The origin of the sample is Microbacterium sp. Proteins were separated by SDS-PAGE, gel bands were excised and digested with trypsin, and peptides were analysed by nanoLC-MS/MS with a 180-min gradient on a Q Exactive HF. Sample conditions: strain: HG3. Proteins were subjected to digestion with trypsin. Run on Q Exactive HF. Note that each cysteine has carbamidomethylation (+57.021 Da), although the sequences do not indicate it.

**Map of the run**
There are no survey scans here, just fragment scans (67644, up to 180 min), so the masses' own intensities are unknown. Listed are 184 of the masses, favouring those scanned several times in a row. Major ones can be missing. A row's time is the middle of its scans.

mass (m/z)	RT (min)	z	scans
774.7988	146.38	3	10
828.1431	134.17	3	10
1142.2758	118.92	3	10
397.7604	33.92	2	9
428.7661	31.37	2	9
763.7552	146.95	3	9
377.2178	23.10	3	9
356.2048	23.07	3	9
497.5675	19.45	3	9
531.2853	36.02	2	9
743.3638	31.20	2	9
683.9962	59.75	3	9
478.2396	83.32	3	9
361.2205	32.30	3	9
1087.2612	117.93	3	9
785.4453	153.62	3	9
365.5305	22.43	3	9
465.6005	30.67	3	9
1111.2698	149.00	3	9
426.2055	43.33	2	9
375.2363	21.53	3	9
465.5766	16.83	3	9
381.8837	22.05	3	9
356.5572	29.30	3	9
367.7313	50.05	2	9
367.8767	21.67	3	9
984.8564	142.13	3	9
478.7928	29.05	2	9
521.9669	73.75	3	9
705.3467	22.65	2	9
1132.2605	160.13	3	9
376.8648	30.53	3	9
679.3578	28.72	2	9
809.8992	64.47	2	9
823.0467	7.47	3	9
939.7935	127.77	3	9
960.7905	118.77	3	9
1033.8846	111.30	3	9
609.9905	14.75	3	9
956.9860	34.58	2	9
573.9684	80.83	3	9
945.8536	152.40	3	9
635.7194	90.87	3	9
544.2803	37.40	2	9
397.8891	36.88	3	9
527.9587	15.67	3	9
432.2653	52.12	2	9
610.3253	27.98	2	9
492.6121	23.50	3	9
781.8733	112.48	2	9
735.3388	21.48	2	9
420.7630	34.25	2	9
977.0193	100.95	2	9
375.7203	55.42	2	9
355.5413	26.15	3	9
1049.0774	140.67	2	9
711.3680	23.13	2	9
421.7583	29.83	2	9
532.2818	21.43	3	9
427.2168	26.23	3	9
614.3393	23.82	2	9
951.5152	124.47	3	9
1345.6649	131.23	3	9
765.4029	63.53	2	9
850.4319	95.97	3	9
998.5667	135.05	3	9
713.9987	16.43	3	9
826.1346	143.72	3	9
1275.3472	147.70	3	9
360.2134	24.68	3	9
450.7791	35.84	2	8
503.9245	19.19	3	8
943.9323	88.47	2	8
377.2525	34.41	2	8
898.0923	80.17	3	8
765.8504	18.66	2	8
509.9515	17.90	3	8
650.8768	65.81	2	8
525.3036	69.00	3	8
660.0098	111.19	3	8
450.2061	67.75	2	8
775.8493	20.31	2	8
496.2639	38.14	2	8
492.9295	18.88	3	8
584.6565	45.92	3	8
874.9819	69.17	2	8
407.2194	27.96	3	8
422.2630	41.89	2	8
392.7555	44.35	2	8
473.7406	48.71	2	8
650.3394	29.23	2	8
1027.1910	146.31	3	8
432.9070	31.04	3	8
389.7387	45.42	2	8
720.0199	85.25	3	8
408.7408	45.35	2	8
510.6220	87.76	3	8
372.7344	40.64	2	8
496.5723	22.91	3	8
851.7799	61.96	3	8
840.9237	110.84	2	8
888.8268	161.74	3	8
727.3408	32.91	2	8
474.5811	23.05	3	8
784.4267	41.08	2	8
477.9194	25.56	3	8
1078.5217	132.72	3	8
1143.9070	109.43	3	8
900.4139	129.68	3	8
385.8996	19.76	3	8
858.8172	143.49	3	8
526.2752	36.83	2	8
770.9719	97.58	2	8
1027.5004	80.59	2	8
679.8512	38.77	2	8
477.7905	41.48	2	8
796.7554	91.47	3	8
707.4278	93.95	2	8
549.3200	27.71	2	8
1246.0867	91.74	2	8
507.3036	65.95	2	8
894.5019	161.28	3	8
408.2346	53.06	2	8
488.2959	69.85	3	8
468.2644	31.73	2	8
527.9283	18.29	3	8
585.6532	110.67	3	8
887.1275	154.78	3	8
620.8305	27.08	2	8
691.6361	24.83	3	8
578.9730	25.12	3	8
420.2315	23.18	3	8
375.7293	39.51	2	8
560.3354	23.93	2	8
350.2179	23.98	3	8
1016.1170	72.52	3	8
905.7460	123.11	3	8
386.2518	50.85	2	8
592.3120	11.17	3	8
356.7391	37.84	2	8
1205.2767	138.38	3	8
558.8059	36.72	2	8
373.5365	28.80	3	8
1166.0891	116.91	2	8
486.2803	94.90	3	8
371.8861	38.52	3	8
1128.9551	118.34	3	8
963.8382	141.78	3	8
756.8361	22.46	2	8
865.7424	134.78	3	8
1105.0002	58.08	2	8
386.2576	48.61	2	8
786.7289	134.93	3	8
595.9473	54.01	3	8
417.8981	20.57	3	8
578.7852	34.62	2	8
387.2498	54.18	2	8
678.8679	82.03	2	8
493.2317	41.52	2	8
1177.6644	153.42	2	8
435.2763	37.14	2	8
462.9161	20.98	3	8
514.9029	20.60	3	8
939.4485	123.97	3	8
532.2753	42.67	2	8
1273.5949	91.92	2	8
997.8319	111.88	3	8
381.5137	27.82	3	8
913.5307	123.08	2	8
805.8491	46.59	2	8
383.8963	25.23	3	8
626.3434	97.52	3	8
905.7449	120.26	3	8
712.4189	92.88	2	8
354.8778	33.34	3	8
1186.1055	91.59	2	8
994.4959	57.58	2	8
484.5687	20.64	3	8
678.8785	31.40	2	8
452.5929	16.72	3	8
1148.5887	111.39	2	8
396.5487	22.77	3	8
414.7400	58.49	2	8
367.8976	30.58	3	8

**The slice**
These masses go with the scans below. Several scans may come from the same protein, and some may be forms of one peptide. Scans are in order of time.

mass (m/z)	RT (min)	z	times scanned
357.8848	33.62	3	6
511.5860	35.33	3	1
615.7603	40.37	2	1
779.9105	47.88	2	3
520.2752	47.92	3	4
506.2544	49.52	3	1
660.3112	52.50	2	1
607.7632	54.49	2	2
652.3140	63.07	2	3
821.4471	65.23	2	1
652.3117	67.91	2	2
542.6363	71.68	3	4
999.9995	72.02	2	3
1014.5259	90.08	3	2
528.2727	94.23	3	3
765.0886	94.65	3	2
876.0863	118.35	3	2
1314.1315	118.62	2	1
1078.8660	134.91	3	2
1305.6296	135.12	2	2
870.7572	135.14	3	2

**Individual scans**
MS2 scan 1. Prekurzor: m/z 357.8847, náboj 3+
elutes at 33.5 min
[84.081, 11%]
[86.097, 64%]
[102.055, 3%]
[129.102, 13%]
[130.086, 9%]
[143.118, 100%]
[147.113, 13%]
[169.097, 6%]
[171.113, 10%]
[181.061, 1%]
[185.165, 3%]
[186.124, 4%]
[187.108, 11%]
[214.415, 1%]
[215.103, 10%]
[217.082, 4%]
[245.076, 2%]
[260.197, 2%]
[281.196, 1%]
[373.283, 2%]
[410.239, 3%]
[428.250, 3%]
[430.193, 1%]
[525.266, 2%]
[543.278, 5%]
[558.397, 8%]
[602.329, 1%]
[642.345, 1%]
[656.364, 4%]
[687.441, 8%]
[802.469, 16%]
Proposed peptide: GLVDEGKLIK
Assignment confidence: secure, 99%
Fragment assignments:
- 84.081: imm. K-NH3
- 86.097: imm. L/I
- 102.055: imm. E
- 129.102: y1-H2O
- 130.086: y1-NH3
- 143.118: a2
- 147.113: y1
- 171.113: b2
- 186.124: int(GK)
- 187.108: int(VD-CO)
- 215.103: int(VD)
- 217.082: int(DE-CO)
- 245.076: int(DE)
- 260.197: y2
- 373.283: y3
- 428.250: int(EGKL)
- 430.193: int(DEGK)
- 558.397: y5
- 687.441: y6
- 802.469: y7

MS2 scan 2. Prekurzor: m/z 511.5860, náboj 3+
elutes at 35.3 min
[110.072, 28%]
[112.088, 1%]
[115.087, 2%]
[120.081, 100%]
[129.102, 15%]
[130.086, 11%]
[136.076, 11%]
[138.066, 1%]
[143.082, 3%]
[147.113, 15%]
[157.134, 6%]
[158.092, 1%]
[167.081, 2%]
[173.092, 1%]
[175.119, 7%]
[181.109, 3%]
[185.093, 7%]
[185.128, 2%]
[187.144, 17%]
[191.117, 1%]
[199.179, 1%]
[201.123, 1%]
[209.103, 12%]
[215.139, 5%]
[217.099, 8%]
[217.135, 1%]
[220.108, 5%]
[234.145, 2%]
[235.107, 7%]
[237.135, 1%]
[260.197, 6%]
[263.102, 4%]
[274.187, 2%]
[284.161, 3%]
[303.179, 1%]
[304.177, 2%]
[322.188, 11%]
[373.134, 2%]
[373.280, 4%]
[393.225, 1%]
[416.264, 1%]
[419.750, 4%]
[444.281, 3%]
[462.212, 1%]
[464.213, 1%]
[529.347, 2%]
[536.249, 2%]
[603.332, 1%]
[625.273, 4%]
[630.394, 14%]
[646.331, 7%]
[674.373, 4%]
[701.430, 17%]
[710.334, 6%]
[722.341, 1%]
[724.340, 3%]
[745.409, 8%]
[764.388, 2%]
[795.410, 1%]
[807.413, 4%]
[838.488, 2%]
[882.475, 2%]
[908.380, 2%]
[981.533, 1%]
Proposed peptide: GRTM(ox)YVVPFSM(ox)GR
Assignment confidence: probable, 90%
Fragment assignments:
- 112.088: imm. R-NH3
- 120.081: imm. F
- 136.076: imm. Y
- 158.092: b3++
- 175.119: y1
- 462.212: b4
- 625.273: b5
- 646.331: y6-CH4SO
- 710.334: y6
- 724.340: b6

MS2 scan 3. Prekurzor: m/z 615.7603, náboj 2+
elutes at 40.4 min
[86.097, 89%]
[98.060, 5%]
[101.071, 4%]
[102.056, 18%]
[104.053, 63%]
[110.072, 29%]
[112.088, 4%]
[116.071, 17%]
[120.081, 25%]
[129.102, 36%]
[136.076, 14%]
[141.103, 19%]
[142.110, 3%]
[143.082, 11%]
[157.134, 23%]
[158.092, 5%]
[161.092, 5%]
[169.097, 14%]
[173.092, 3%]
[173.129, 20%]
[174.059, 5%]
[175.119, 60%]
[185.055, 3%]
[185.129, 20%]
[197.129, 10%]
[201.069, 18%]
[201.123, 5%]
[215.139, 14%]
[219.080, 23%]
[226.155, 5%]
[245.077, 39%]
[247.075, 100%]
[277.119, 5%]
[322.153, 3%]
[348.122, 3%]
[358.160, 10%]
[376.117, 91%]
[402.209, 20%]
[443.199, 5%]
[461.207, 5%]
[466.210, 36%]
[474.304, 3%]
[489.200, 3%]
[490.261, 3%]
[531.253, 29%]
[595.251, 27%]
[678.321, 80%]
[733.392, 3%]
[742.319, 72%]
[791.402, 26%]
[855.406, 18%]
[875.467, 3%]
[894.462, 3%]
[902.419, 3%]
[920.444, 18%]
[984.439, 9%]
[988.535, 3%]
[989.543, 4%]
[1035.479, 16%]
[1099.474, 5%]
Proposed peptide: MDEIFEGSM(ox)R
Assignment confidence: secure, 99%
Fragment assignments:
- 86.097: imm. L/I
- 102.056: imm. E
- 104.053: imm. M
- 112.088: imm. R-NH3
- 120.081: imm. F
- 158.092: y1-NH3
- 175.119: y1
- 219.080: a2
- 245.077: int(DE)
- 247.075: b2
- 277.119: int(FE)
- 322.153: y2
- 348.122: a3
- 358.160: int(DEI)
- 376.117: b3
- 402.209: y4-CH4SO
- 461.207: a4
- 466.210: y4
- 489.200: b4
- 531.253: y5-CH4SO
- 595.251: y5
- 678.321: y6-CH4SO
- 742.319: y6
- 791.402: y7-CH4SO
- 855.406: y7
- 920.444: y8-CH4SO
- 984.439: y8
- 1035.479: y9-CH4SO
- 1099.474: y9

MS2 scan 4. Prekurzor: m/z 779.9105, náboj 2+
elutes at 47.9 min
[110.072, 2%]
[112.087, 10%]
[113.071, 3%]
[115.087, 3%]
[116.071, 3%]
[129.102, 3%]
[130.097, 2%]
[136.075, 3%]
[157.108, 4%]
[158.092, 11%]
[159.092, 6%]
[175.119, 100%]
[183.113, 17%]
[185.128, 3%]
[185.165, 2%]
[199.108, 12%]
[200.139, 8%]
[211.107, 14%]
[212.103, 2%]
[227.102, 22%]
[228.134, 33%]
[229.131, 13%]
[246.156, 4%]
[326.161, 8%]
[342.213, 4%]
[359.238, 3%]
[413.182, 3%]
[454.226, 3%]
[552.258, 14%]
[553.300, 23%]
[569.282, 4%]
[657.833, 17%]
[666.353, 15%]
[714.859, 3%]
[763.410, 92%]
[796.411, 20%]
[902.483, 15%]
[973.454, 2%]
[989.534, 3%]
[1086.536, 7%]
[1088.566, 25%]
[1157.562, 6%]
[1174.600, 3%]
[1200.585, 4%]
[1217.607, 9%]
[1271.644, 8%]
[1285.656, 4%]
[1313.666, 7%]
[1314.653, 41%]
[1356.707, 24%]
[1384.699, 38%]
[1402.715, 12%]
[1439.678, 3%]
Proposed peptide: LNPEWRPGSYLAR
Assignment confidence: secure, 99%
Fragment assignments:
- 112.087: imm. R-NH3
- 136.075: imm. Y
- 157.108: y1-H2O
- 158.092: y1-NH3
- 159.092: imm. W
- 175.119: y1
- 185.128: int(LA)
- 199.108: int(PE-CO)
- 200.139: a2
- 211.107: b2-NH3
- 212.103: int(NP)
- 227.102: int(PE)
- 228.134: b2
- 229.131: y2-NH3
- 246.156: y2
- 342.213: y3-NH3
- 359.238: y3
- 413.182: int(PEW)
- 454.226: b4
- 553.300: y9++
- 569.282: int(PEWR)
- 657.833: y11-NH3++
- 666.353: y6
- 714.859: y12-NH3++
- 763.410: y7
- 796.411: b6
- 902.483: y8-NH3
- 1088.566: y9-NH3
- 1200.585: b10
- 1217.607: y10-NH3
- 1313.666: b11
- 1314.653: y11-NH3
- 1356.707: a12
- 1384.699: b12

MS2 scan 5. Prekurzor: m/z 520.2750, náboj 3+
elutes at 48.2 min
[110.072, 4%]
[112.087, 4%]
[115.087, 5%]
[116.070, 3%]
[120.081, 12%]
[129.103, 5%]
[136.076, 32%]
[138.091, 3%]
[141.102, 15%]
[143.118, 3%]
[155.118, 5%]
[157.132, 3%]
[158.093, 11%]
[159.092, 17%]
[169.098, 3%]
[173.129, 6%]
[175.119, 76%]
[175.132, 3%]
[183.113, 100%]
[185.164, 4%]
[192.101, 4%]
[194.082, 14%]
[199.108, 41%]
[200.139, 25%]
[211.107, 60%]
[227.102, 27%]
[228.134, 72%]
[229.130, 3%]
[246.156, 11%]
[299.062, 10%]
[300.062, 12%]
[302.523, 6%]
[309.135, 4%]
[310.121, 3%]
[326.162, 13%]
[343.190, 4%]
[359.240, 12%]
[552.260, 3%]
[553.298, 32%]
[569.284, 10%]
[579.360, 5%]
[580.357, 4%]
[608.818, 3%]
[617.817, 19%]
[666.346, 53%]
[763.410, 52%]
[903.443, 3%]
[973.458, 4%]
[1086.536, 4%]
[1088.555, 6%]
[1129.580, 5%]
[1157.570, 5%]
Same neutral mass as scan 4, in a different charge state and at about the same time. Shared peaks include that scan's b2, y1, y2, y3, y7 and y9++.
Proposed peptide: LNPEWRPGSYLAR
Assignment confidence: secure, 98%
Fragment assignments:
- 112.087: imm. R-NH3
- 136.076: imm. Y
- 158.093: y1-NH3
- 159.092: imm. W
- 175.119: y1
- 199.108: int(PE-CO)
- 200.139: a2
- 211.107: b2-NH3
- 227.102: int(PE)
- 228.134: b2
- 229.130: y2-NH3
- 246.156: y2
- 343.190: int(WR)
- 359.240: y3
- 553.298: y9++
- 569.284: int(PEWR)
- 608.818: y10-H2O++
- 617.817: y10++
- 763.410: y7
- 1088.555: y9-NH3

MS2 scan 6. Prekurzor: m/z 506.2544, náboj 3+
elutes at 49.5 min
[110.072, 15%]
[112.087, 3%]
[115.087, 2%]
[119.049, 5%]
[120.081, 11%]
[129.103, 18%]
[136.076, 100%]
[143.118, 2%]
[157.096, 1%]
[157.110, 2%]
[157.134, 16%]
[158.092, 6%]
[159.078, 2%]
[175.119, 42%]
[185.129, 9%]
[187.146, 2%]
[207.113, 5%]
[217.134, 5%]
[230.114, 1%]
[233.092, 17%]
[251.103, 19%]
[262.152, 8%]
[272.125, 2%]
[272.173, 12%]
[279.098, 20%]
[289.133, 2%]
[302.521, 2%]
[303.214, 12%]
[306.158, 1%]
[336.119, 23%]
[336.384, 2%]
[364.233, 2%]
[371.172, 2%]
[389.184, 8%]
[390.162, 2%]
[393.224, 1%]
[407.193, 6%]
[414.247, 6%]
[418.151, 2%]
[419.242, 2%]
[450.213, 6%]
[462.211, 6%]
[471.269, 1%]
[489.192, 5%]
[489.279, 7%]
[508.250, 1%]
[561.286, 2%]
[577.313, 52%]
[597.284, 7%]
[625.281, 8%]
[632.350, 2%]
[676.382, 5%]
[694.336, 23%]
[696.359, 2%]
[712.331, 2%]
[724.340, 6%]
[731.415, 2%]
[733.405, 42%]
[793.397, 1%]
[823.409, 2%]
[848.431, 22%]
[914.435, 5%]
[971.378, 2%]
Against scan 2, the neutral mass is about 15.99 Da lighter. Shared peaks include scan 2's b3++, b4, b5, b6 and y1. Moved by the same mass: that scan's y6 to 694.336.
Proposed peptide: GRTM(ox)YVVPFSMGR
Assignment confidence: probable, 85%
Other possibilities: none of these (outside chance, 15%)
Fragment assignments:
- 112.087: imm. R-NH3
- 120.081: imm. F
- 136.076: imm. Y
- 157.110: y1-H2O
- 158.092: b3++
- 175.119: y1
- 450.213: y4
- 462.211: b4
- 597.284: y5
- 625.281: b5
- 694.336: y6
- 724.340: b6
- 793.397: y7
- 823.409: b7

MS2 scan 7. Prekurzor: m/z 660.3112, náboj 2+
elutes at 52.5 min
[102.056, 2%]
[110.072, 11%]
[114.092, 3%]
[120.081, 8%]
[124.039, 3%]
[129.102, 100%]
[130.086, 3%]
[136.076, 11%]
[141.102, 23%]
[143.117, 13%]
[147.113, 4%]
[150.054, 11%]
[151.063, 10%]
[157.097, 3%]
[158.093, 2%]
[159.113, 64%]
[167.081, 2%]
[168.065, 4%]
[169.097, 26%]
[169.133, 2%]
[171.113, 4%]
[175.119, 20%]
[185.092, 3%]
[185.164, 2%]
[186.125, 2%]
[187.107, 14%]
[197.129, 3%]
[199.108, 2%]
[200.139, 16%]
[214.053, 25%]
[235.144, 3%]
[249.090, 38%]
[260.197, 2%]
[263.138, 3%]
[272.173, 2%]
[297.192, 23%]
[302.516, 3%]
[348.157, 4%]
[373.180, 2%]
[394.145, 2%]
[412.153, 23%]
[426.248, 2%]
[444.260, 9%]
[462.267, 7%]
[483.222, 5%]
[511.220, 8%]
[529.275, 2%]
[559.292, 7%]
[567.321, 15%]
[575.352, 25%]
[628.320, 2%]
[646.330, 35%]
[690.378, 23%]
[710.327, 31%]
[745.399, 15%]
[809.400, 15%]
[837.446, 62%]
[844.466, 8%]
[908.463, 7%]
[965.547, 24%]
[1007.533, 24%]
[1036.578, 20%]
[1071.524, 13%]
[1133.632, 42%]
Relative to scan 2, this peptide measures about 213.13 Da lighter. The peaks in common include that scan's y1 and y6. Shifted by that mass: scan 2's b4 to 249.090 (b2 here), b5 to 412.153 (b3 here), b6 to 511.220 (b4 here).
Proposed peptide: TM(ox)YVVPFSM(ox)GR
Assignment confidence: secure, 99%
Fragment assignments:
- 120.081: imm. F
- 136.076: imm. Y
- 158.093: y1-NH3
- 175.119: y1
- 185.092: b2-CH4SO
- 249.090: b2
- 348.157: b3-CH4SO
- 394.145: b3-H2O
- 412.153: b3
- 511.220: b4
- 646.330: y6-CH4SO
- 710.327: y6
- 745.399: y7-CH4SO
- 809.400: y7
- 844.466: y8-CH4SO
- 908.463: y8
- 1007.533: y9-CH4SO
- 1071.524: y9
Further peaks fit a co-eluting peptide: SVPAKFDLSSLR, 2+, precursor 660.37. Ions: b2 187.107, y4 462.267, y5 575.352, y6 690.378, y7 837.446, y9 1036.578, y10 1133.632

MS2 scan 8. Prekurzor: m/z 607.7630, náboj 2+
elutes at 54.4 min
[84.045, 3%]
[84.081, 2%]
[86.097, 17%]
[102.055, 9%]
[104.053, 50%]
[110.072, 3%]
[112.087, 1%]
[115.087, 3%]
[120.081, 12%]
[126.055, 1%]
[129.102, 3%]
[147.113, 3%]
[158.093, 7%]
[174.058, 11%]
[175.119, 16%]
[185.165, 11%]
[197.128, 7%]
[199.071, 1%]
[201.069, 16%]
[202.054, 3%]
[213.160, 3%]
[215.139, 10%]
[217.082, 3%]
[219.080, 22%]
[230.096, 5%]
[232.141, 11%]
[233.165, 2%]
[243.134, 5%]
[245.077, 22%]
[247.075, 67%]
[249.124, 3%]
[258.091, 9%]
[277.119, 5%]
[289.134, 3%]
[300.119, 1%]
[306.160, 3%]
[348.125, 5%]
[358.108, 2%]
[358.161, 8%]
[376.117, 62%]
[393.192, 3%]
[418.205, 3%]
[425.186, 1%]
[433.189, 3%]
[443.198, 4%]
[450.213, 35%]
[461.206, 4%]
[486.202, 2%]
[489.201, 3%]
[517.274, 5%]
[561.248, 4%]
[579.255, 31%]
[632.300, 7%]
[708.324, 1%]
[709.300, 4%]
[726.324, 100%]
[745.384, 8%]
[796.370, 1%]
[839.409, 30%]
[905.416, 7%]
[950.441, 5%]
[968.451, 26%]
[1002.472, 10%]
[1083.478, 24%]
Relative to scan 3, this peptide measures about 15.99 Da lighter. Recurring here: scan 3's b2, b3, b4 and y1. Shifted by that mass: that scan's y2 to 306.160, y4 to 450.213, y5 to 579.255, y6 to 726.324, y7 to 839.409.
Proposed peptide: MDEIFEGSMR
Assignment confidence: secure, 99%
Fragment assignments:
- 84.045: imm. E-H2O
- 86.097: imm. L/I
- 102.055: imm. E
- 104.053: imm. M
- 112.087: imm. R-NH3
- 120.081: imm. F
- 158.093: y1-NH3
- 175.119: y1
- 215.139: int(EI-CO)
- 217.082: int(DE-CO)
- 219.080: a2
- 243.134: int(EI)
- 245.077: int(DE)
- 247.075: b2
- 249.124: int(FE-CO)
- 277.119: int(FE)
- 289.134: y2-NH3
- 306.160: y2
- 348.125: a3
- 358.108: b3-H2O
- 358.161: int(DEI)
- 376.117: b3
- 393.192: y3
- 433.189: y4-NH3
- 450.213: y4
- 461.206: a4
- 489.201: b4
- 561.248: y5-H2O
- 579.255: y5
- 709.300: y6-NH3
- 726.324: y6
- 839.409: y7
- 950.441: y8-H2O
- 968.451: y8
- 1083.478: y9

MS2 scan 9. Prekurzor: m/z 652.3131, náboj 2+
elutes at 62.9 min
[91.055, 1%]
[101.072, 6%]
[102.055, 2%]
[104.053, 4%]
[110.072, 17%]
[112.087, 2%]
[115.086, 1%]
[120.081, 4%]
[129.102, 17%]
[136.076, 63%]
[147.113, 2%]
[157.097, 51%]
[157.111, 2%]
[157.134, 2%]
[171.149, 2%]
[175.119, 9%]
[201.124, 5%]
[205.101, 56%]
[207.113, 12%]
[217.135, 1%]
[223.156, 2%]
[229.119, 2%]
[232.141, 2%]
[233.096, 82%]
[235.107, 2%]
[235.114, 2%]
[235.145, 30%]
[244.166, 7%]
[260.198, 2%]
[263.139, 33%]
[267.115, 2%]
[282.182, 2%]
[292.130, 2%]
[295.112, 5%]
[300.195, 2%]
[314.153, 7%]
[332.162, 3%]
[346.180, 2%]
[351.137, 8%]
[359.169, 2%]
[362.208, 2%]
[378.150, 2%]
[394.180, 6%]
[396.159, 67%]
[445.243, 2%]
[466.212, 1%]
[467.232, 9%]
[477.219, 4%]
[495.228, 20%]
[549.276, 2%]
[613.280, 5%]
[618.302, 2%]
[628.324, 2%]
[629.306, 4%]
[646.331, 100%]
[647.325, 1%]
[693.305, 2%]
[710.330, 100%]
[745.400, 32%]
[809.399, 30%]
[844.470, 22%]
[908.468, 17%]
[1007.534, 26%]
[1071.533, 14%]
Against scan 7, the neutral mass is about 16.00 Da lighter. The peaks in common include that scan's y1, y6, y7, y8 and y9. Shifted by that mass: that scan's b2 to 233.096, b3 to 396.159, b4 to 495.228.
Proposed peptide: TMYVVPFSM(ox)GR
Assignment confidence: secure, 99%
Fragment assignments:
- 104.053: imm. M
- 112.087: imm. R-NH3
- 120.081: imm. F
- 136.076: imm. Y
- 175.119: y1
- 205.101: a2
- 207.113: int(FS-CO)
- 232.141: y2
- 233.096: b2
- 235.107: int(FS)
- 235.145: int(YV-CO)
- 263.139: int(YV)
- 267.115: int(MY-CO)
- 295.112: int(MY)
- 314.153: int(PFS-H2O)
- 332.162: int(PFS)
- 362.208: int(YVV)
- 378.150: b3-H2O
- 394.180: int(MYV)
- 396.159: b3
- 466.212: y4
- 467.232: a4
- 477.219: b4-H2O
- 495.228: b4
- 549.276: y5-CH4SO
- 613.280: y5
- 646.331: y6-CH4SO
- 693.305: y6-NH3
- 710.330: y6
- 745.400: y7-CH4SO
- 809.399: y7
- 844.470: y8-CH4SO
- 908.468: y8
- 1007.534: y9-CH4SO
- 1071.533: y9

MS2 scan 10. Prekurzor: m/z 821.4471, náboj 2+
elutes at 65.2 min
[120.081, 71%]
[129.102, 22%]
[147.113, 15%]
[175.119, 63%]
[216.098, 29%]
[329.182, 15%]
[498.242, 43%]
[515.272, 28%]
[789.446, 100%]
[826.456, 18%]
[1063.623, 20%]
Proposed peptide: TNLAM(ox)LRPTIPGWR
Assignment confidence: probable, 90%
Fragment assignments:
- 175.119: y1
- 216.098: b2
- 329.182: b3
- 498.242: y4-NH3
- 515.272: y4
- 789.446: prec-CH4SO++
- 826.456: y7
- 1063.623: b10-CH4SO

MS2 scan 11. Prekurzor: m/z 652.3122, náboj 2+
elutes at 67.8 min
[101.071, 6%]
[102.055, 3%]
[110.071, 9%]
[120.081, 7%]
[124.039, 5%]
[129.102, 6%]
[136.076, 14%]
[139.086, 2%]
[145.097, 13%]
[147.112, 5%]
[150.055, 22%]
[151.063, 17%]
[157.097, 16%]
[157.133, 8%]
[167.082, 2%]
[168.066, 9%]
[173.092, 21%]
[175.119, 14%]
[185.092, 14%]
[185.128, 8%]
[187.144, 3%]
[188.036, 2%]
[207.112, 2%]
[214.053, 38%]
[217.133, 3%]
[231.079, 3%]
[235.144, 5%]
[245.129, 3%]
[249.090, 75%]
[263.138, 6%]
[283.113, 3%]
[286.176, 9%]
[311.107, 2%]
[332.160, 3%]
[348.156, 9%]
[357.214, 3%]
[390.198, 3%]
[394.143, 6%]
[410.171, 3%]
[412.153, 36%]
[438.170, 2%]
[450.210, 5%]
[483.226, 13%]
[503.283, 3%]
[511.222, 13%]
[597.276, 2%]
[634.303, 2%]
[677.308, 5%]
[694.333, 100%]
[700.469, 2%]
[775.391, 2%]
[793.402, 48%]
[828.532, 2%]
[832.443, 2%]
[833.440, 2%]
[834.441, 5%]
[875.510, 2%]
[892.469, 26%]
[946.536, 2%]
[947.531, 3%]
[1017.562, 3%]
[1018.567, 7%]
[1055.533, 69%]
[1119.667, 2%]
Compared with scan 7, this peptide measures about 16.00 Da lighter. The peaks in common include scan 7's b2, b3, b4 and y1. Moved by the same mass: scan 7's y6 to 694.333, y7 to 793.402, y8 to 892.469, y9 to 1055.533.
Proposed peptide: TM(ox)YVVPFSMGR
Assignment confidence: secure, 99%
Fragment assignments:
- 120.081: imm. F
- 136.076: imm. Y
- 175.119: y1
- 185.092: b2-CH4SO
- 217.133: int(PF-CO)
- 231.079: b2-H2O
- 235.144: int(YV-CO)
- 245.129: int(PF)
- 249.090: b2
- 263.138: int(YV)
- 283.113: int(M(ox)Y-CO)
- 311.107: int(M(ox)Y)
- 332.160: int(PFS)
- 348.156: b3-CH4SO
- 394.143: b3-H2O
- 410.171: int(M(ox)YV)
- 412.153: b3
- 450.210: y4
- 483.226: a4
- 511.222: b4
- 597.276: y5
- 677.308: y6-NH3
- 694.333: y6
- 775.391: y7-H2O
- 793.402: y7
- 892.469: y8
- 1055.533: y9

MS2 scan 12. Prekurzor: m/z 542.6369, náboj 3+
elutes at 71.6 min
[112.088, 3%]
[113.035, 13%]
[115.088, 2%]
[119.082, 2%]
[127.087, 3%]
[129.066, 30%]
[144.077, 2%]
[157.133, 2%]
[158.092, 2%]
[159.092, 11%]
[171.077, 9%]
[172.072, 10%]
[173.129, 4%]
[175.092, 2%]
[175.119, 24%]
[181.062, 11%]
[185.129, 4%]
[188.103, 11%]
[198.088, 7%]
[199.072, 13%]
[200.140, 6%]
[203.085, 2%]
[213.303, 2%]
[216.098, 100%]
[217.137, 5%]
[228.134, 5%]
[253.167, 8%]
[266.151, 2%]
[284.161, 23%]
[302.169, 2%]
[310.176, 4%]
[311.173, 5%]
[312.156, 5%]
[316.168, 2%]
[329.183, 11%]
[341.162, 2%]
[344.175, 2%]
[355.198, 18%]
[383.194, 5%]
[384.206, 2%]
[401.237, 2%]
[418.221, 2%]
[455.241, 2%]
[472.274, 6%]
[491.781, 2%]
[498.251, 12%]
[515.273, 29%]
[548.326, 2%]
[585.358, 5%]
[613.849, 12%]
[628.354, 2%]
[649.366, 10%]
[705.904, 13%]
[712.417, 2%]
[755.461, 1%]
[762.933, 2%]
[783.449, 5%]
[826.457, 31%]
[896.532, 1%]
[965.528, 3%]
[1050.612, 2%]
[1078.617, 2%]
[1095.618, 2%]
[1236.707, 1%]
Relative to scan 10, the neutral mass is about 15.99 Da lighter. Recurring here: that scan's b2, b3, y1, y4 and y7.
Proposed peptide: TNLAMLRPTIPGWR
Assignment confidence: secure, 99%
Fragment assignments:
- 112.088: imm. R-NH3
- 157.133: int(LA-CO)
- 158.092: y1-NH3
- 159.092: imm. W
- 175.092: int(AM-CO)
- 175.119: y1
- 185.129: int(LA)
- 188.103: a2
- 198.088: b2-H2O
- 199.072: b2-NH3
- 200.140: int(NL-CO)
- 203.085: int(AM)
- 216.098: b2
- 228.134: int(NL)
- 311.173: b3-H2O
- 312.156: b3-NH3
- 316.168: int(LAM)
- 329.183: b3
- 341.162: int(PGW)
- 344.175: y2-NH3
- 383.194: b4-NH3
- 401.237: int(MLR)
- 418.221: y3
- 472.274: int(AMLR)
- 491.781: y8++
- 498.251: y4-NH3
- 515.273: y4
- 548.326: y9++
- 613.849: y10++
- 628.354: y5
- 649.366: y11++
- 705.904: y12++
- 762.933: y13++
- 826.457: y7
- 965.528: y8-NH3
- 1078.617: y9-NH3

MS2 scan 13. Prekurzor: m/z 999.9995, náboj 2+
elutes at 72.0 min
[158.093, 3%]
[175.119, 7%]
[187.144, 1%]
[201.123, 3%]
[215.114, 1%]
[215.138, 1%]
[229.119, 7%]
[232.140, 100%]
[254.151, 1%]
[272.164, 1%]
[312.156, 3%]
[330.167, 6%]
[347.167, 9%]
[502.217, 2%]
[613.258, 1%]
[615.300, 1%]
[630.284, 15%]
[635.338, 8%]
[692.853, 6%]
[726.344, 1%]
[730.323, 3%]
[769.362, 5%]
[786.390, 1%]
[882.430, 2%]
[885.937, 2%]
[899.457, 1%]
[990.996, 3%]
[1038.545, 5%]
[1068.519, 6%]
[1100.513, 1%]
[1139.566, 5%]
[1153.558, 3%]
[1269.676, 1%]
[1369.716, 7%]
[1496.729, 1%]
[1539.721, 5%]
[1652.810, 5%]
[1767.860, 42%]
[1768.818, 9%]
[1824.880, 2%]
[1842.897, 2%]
Proposed peptide: VETLGDDIAWIRPGEDGR
Assignment confidence: secure, 99%
Fragment assignments:
- 158.093: y1-NH3
- 175.119: y1
- 187.144: int(TL-CO)
- 201.123: a2
- 215.114: y2-NH3
- 215.138: int(TL)
- 229.119: b2
- 232.140: y2
- 312.156: b3-H2O
- 330.167: b3
- 347.167: y3
- 613.258: y6-NH3
- 615.300: b6
- 630.284: y6
- 635.338: y11++
- 692.853: y12++
- 730.323: b7
- 769.362: y7-NH3
- 786.390: y7
- 882.430: y8-NH3
- 885.937: y16++
- 899.457: y8
- 990.996: prec-H2O++
- 1068.519: y9-NH3
- 1100.513: b10
- 1139.566: y10-NH3
- 1269.676: y11
- 1369.716: b12
- 1539.721: y14-NH3
- 1652.810: b15
- 1767.860: b16
- 1824.880: b17

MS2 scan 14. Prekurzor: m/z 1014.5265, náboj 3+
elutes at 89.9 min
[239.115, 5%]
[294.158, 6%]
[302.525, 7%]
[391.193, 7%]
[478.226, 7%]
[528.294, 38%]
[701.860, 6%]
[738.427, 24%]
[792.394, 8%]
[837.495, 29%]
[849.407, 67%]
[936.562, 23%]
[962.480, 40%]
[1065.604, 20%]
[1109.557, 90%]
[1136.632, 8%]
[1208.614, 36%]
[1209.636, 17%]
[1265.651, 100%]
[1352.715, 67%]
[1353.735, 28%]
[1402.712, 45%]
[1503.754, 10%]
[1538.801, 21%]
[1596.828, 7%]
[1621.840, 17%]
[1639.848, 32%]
Proposed peptide: RASNVPLVVEATDWTHGVFLGSNISSER
Assignment confidence: probable, 90%
Fragment assignments:
- 239.115: int(TH)
- 294.158: int(HGV)
- 391.193: y3
- 478.226: y4
- 528.294: b5
- 701.860: y13++
- 738.427: b7
- 792.394: y7
- 837.495: b8
- 849.407: y8
- 936.562: b9
- 962.480: y9
- 1065.604: b10
- 1109.557: y10
- 1136.632: b11
- 1208.614: y11
- 1265.651: y12
- 1352.715: b13
- 1402.712: y13
- 1503.754: y14
- 1538.801: b14
- 1621.840: b15-H2O
- 1639.848: b15

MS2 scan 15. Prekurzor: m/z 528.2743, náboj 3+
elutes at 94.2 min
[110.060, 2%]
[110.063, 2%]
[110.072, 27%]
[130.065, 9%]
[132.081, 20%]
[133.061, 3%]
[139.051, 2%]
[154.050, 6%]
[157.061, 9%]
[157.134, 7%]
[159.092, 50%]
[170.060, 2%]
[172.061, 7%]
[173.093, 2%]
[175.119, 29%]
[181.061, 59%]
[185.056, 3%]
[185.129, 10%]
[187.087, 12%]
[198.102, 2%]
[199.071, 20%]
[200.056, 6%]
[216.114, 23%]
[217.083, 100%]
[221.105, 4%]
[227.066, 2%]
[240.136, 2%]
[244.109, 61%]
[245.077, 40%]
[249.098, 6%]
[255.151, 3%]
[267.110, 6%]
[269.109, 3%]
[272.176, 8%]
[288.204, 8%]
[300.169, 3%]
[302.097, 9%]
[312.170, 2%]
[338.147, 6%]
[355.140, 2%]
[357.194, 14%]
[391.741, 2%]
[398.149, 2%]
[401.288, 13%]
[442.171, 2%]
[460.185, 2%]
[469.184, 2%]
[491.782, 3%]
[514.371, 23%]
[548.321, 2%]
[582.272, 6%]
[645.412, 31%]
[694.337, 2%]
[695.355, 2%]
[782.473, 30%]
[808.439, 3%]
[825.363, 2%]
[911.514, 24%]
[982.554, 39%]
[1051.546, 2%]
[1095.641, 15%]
Proposed peptide: DEGWLAEHMLLIR
Assignment confidence: secure, 99%
Fragment assignments:
- 110.072: imm. H
- 157.134: int(LA-CO)
- 159.092: imm. W
- 175.119: y1
- 185.129: int(LA)
- 216.114: int(GW-CO)
- 217.083: a2
- 227.066: b2-H2O
- 244.109: int(GW)
- 245.077: b2
- 249.098: int(EH-H2O)
- 267.110: int(EH)
- 269.109: int(HM)
- 272.176: int(WL-CO)
- 288.204: y2
- 300.169: int(WL)
- 302.097: b3
- 338.147: int(AEH)
- 357.194: int(GWL)
- 391.741: y6++
- 398.149: int(EHM)
- 401.288: y3
- 469.184: int(AEHM)
- 491.782: y8++
- 514.371: y4
- 548.321: y9++
- 645.412: y5
- 782.473: y6
- 911.514: y7
- 982.554: y8
- 1095.641: y9

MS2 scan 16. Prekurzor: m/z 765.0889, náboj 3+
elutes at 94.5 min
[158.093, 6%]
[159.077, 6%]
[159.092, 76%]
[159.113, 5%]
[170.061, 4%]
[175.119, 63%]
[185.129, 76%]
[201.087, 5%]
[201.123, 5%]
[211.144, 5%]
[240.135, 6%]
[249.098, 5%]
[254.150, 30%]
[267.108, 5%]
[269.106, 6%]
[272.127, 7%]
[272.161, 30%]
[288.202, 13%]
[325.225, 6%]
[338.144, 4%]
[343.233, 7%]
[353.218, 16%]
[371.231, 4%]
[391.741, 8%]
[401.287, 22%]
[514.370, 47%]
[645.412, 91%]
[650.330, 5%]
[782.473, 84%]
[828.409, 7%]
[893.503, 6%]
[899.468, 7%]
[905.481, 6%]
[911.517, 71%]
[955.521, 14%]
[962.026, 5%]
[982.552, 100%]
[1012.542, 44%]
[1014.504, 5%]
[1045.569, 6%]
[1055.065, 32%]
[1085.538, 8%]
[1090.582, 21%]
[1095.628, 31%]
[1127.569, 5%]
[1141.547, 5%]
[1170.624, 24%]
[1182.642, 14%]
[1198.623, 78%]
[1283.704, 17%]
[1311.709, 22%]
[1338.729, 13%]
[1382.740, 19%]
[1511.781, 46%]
Relative to scan 15, this peptide measures about 710.44 Da heavier. Shared peaks include that scan's y3, y4, y5, y6, y6++, y7, y8 and y9. Moved by the same mass: that scan's b2 to 955.521 (b9 here), b3 to 1012.542 (b10 here).
Proposed peptide: IASVIARDEGWLAEHMLLIR
Assignment confidence: secure, 99%
Fragment assignments:
- 158.093: y1-NH3
- 159.077: int(AS)
- 159.092: imm. W
- 175.119: y1
- 185.129: b2
- 201.087: int(AE)
- 249.098: int(EH-H2O)
- 254.150: b3-H2O
- 267.108: int(EH)
- 269.106: int(HM)
- 272.161: b3
- 288.202: y2
- 338.144: int(AEH)
- 343.233: a4
- 353.218: b4-H2O
- 371.231: b4
- 391.741: y6++
- 401.287: y3
- 514.370: y4
- 645.412: y5
- 782.473: y6
- 893.503: y7-H2O
- 905.481: y15++
- 911.517: y7
- 955.521: b9
- 962.026: y16++
- 982.552: y8
- 1012.542: b10
- 1055.065: y18++
- 1090.582: y19++
- 1095.628: y9
- 1170.624: a11
- 1198.623: b11
- 1283.704: a12
- 1311.709: b12
- 1338.729: y11
- 1382.740: b13
- 1511.781: b14

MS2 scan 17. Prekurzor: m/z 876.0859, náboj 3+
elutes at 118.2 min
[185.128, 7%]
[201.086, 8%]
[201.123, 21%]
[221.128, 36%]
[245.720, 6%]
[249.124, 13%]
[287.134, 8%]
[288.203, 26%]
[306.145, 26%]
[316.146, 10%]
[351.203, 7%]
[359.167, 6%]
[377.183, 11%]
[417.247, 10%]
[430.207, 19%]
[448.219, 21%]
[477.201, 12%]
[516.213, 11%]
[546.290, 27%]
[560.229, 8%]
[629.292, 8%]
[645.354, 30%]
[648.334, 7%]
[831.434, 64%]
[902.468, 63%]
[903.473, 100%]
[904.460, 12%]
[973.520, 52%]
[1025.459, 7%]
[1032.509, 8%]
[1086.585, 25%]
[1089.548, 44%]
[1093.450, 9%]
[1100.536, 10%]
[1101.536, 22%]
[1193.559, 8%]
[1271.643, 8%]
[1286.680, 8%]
Proposed peptide: TFGAAPTYDTPAM(ox)AELAAWVEEIR
Assignment confidence: secure, 99%
Fragment assignments:
- 185.128: int(LA)
- 201.086: int(AE)
- 221.128: a2
- 249.124: b2
- 288.203: y2
- 306.145: b3
- 359.167: b4-H2O
- 377.183: b4
- 417.247: y3
- 430.207: b5-H2O
- 448.219: b5
- 477.201: int(PTYD)
- 516.213: int(PAM(ox)AE)
- 546.290: y4
- 645.354: y5
- 831.434: y6
- 902.468: y7
- 973.520: y8
- 1025.459: b10
- 1032.509: y18-H2O++
- 1086.585: y9
- 1193.559: b12
- 1286.680: y11

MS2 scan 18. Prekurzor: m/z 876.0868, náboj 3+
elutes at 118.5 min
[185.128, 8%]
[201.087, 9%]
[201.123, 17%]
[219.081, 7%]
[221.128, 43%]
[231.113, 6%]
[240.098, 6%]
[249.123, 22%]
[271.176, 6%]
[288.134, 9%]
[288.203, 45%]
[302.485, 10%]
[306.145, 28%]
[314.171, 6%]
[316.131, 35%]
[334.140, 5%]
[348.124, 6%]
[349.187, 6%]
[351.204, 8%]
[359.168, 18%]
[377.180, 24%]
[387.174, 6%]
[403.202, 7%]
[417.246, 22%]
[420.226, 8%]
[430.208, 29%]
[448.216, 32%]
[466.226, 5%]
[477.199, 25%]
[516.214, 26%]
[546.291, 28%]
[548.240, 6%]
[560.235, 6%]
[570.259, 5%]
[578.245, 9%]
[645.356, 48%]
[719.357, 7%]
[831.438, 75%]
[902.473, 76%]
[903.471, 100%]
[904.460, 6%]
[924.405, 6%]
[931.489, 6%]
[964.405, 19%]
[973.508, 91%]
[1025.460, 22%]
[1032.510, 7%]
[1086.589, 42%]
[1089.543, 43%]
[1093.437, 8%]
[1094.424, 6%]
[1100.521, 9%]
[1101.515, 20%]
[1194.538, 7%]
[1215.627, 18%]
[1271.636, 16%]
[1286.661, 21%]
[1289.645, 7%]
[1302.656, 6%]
The same precursor as scan 17 and at about the same time. Recurring here: scan 17's y3, y4, y5, y6, y7, y8, y9 and y11.
Proposed peptide: TFGAAPTYDTPAM(ox)AELAAWVEEIR
Assignment confidence: secure, 99%
Fragment assignments:
- 185.128: int(LA)
- 201.087: int(AE)
- 219.081: int(AM(ox))
- 221.128: a2
- 231.113: b2-H2O
- 249.123: b2
- 271.176: y2-NH3
- 288.134: b3-H2O
- 288.203: y2
- 306.145: b3
- 314.171: y5-H2O++
- 316.131: int(PAM(ox))
- 348.124: int(M(ox)AE)
- 349.187: a4
- 359.168: b4-H2O
- 377.180: b4
- 417.246: y3
- 420.226: a5
- 430.208: b5-H2O
- 448.216: b5
- 477.199: int(PTYD)
- 516.214: int(PAM(ox)AE)
- 546.291: y4
- 578.245: int(PTYDT)
- 645.356: y5
- 831.438: y6
- 902.473: y7
- 924.405: b9
- 973.508: y8
- 1025.460: b10
- 1086.589: y9
- 1215.627: y10
- 1286.661: y11

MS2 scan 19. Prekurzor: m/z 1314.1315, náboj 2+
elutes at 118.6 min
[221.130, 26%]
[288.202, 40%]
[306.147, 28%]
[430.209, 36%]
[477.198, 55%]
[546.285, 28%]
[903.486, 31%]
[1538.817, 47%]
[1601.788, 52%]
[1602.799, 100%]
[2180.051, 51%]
Proposed peptide: TFGAAPTYDTPAM(ox)AELAAWVEEIR at M+1
Assignment confidence: uncertain, 55%
Other possibilities: none of these (uncertain, 45%)
Fragment assignments:
- 221.130: a2
- 288.202: y2
- 306.147: b3
- 430.209: b5-H2O
- 477.198: int(PTYD)
- 546.285: y4
- 1601.788: y14
- 1602.799: y14 M+1

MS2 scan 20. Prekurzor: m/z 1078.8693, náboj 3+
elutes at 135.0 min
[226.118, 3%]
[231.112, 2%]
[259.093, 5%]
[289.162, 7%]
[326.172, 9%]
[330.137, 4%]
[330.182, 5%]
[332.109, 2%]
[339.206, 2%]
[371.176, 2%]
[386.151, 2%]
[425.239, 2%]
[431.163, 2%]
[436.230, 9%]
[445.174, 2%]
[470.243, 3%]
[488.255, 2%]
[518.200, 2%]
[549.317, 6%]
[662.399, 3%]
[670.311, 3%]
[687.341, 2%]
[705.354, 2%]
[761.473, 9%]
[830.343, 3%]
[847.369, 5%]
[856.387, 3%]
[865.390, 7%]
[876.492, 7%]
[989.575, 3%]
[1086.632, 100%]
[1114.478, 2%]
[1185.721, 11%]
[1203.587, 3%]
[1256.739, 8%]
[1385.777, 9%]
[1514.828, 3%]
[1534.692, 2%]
Proposed peptide: FTVSAAQCPQISEDWEEAVPLDVILFGGR
Assignment confidence: secure, 99%
Fragment assignments:
- 226.118: int(PQ)
- 231.112: b2-H2O
- 259.093: int(EE)
- 289.162: y3
- 326.172: int(PLD)
- 330.182: b3-H2O
- 332.109: int(SED)
- 339.206: int(PQI)
- 386.151: int(QCP)
- 425.239: int(VPLD)
- 436.230: y4
- 445.174: int(WEE)
- 488.255: b5-H2O
- 549.317: y5
- 662.399: y6
- 687.341: b7-H2O
- 705.354: b7
- 761.473: y7
- 847.369: b8-H2O
- 865.390: b8
- 876.492: y8
- 989.575: y9
- 1086.632: y10
- 1203.587: b11
- 1256.739: y12
- 1385.777: y13
- 1514.828: y14
- 1534.692: b14

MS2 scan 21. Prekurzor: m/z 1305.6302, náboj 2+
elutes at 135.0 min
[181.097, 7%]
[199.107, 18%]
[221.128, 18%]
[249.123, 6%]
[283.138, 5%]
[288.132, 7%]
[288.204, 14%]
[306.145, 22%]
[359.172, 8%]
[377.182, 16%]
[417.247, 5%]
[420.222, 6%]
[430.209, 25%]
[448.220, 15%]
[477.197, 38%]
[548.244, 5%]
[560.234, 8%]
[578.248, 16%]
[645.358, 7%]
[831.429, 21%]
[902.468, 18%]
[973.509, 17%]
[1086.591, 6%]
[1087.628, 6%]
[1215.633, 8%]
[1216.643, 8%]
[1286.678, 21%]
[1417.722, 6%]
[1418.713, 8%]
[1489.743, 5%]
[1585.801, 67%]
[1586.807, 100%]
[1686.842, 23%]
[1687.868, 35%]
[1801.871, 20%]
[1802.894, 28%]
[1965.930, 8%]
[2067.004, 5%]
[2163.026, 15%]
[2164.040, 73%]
Compared with scan 17, this peptide measures about 15.99 Da lighter. Recurring here: that scan's y2, y3, y5, y6, y7, y8, y9 and y11.
Proposed peptide: TFGAAPTYDTPAMAELAAWVEEIR
Assignment confidence: secure, 99%
Fragment assignments:
- 181.097: int(PT-H2O)
- 199.107: int(PT)
- 221.128: a2
- 249.123: b2
- 288.132: b3-H2O
- 288.204: y2
- 306.145: b3
- 359.172: b4-H2O
- 377.182: b4
- 417.247: y3
- 420.222: a5
- 430.209: b5-H2O
- 448.220: b5
- 477.197: int(PTYD)
- 578.248: int(PTYDT)
- 645.358: y5
- 831.429: y6
- 902.468: y7
- 973.509: y8
- 1086.591: y9
- 1215.633: y10
- 1216.643: y10 M+1
- 1286.678: y11
- 1417.722: y12
- 1418.713: y12 M+1
- 1585.801: y14
- 1586.807: y14 M+1
- 1686.842: y15
- 1801.871: y16
- 1965.930: b19
- 2163.026: y19

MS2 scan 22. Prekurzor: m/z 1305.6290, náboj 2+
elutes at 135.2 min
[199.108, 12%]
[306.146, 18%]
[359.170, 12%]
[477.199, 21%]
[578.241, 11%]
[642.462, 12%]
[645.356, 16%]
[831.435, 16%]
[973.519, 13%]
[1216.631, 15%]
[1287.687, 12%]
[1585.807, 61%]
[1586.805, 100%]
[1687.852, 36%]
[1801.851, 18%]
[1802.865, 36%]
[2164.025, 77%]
Same precursor as scan 21 and at about the same time. The peaks in common include scan 21's b3, y5, y6, y8, y14 and y16.
Proposed peptide: TFGAAPTYDTPAMAELAAWVEEIR
Assignment confidence: probable, 90%
Fragment assignments:
- 306.146: b3
- 359.170: b4-H2O
- 477.199: int(PTYD)
- 645.356: y5
- 831.435: y6
- 973.519: y8
- 1585.807: y14
- 1586.805: y14 M+1
- 1801.851: y16
- 1802.865: y16 M+1

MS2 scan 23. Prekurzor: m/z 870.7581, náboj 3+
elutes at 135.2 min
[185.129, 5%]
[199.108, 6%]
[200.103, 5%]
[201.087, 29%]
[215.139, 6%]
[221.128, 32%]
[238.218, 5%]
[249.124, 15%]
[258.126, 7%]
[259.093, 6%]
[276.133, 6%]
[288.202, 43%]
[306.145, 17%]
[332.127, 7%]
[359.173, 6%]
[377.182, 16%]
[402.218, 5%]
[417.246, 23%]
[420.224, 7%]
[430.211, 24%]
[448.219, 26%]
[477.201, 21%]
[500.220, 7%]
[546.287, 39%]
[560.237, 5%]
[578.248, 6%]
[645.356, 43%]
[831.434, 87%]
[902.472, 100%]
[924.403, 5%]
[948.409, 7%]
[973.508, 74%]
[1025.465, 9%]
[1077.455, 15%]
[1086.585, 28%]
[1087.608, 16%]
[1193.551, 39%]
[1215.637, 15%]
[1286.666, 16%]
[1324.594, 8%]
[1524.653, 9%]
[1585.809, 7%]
The same neutral mass as scan 21, at another charge and at about the same time. Shared peaks include scan 21's y5, y6, y7, y8, y9, y10, y11 and y14.
Proposed peptide: TFGAAPTYDTPAMAELAAWVEEIR
Assignment confidence: secure, 99%
Fragment assignments:
- 185.129: int(LA)
- 199.108: int(PT)
- 200.103: int(GAA)
- 201.087: int(AE)
- 221.128: a2
- 249.124: b2
- 258.126: int(AW)
- 259.093: int(EE)
- 276.133: int(FGA)
- 288.202: y2
- 306.145: b3
- 332.127: int(MAE)
- 359.173: b4-H2O
- 377.182: b4
- 417.246: y3
- 420.224: a5
- 430.211: b5-H2O
- 448.219: b5
- 477.201: int(PTYD)
- 500.220: int(PAMAE)
- 546.287: y4
- 578.248: int(PTYDT)
- 645.356: y5
- 831.434: y6
- 902.472: y7
- 924.403: b9
- 973.508: y8
- 1025.465: b10
- 1086.585: y9
- 1193.551: b12
- 1215.637: y10
- 1286.666: y11
- 1324.594: b13
- 1524.653: b15
- 1585.809: y14

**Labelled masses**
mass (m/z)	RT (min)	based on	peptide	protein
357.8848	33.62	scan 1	GLVDEGKLIK	pckG
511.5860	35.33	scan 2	GRTM(ox)YVVPFSM(ox)GR	pckG
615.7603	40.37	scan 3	MDEIFEGSM(ox)R	pckG
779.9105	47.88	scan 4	LNPEWRPGSYLAR	pckG
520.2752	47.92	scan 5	LNPEWRPGSYLAR	pckG
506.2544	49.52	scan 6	GRTM(ox)YVVPFSMGR	pckG
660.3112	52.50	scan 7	TM(ox)YVVPFSM(ox)GR	pckG
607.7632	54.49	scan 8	MDEIFEGSMR	pckG
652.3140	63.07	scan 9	TMYVVPFSM(ox)GR	pckG
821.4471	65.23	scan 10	TNLAM(ox)LRPTIPGWR	pckG
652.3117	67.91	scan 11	TM(ox)YVVPFSMGR	pckG
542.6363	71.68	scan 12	TNLAMLRPTIPGWR	pckG
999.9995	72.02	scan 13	VETLGDDIAWIRPGEDGR	pckG
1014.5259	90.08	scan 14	RASNVPLVVEATDWTHGVFLGSNISSER	pckG
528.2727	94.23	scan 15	DEGWLAEHMLLIR	pckG
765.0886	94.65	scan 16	IASVIARDEGWLAEHMLLIR	pckG
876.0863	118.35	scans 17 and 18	TFGAAPTYDTPAM(ox)AELAAWVEEIR	pckG
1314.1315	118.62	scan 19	TFGAAPTYDTPAM(ox)AELAAWVEEIR at M+1 (uncertain)	pckG, if the peptide is right
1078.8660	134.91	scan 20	FTVSAAQCPQISEDWEEAVPLDVILFGGR	pckG
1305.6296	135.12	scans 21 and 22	TFGAAPTYDTPAMAELAAWVEEIR	pckG
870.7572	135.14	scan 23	TFGAAPTYDTPAMAELAAWVEEIR	pckG

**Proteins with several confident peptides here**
- Scans 1, 2, 3, 4, 5, 6, 7, 8, 9, 10, 11, 12, 13, 14, 15, 16, 17, 18, 20, 21, 22 and 23: 12 peptides of Phosphoenolpyruvate carboxykinase [GTP] (pckG, A0AAJ5SK89, Microbacterium maritypicum). These scans cover residues 19-42, 66-88, 127-149, 250-269, 291-322 and 404-460 of its 620 residues. Scan 19 may belong here too.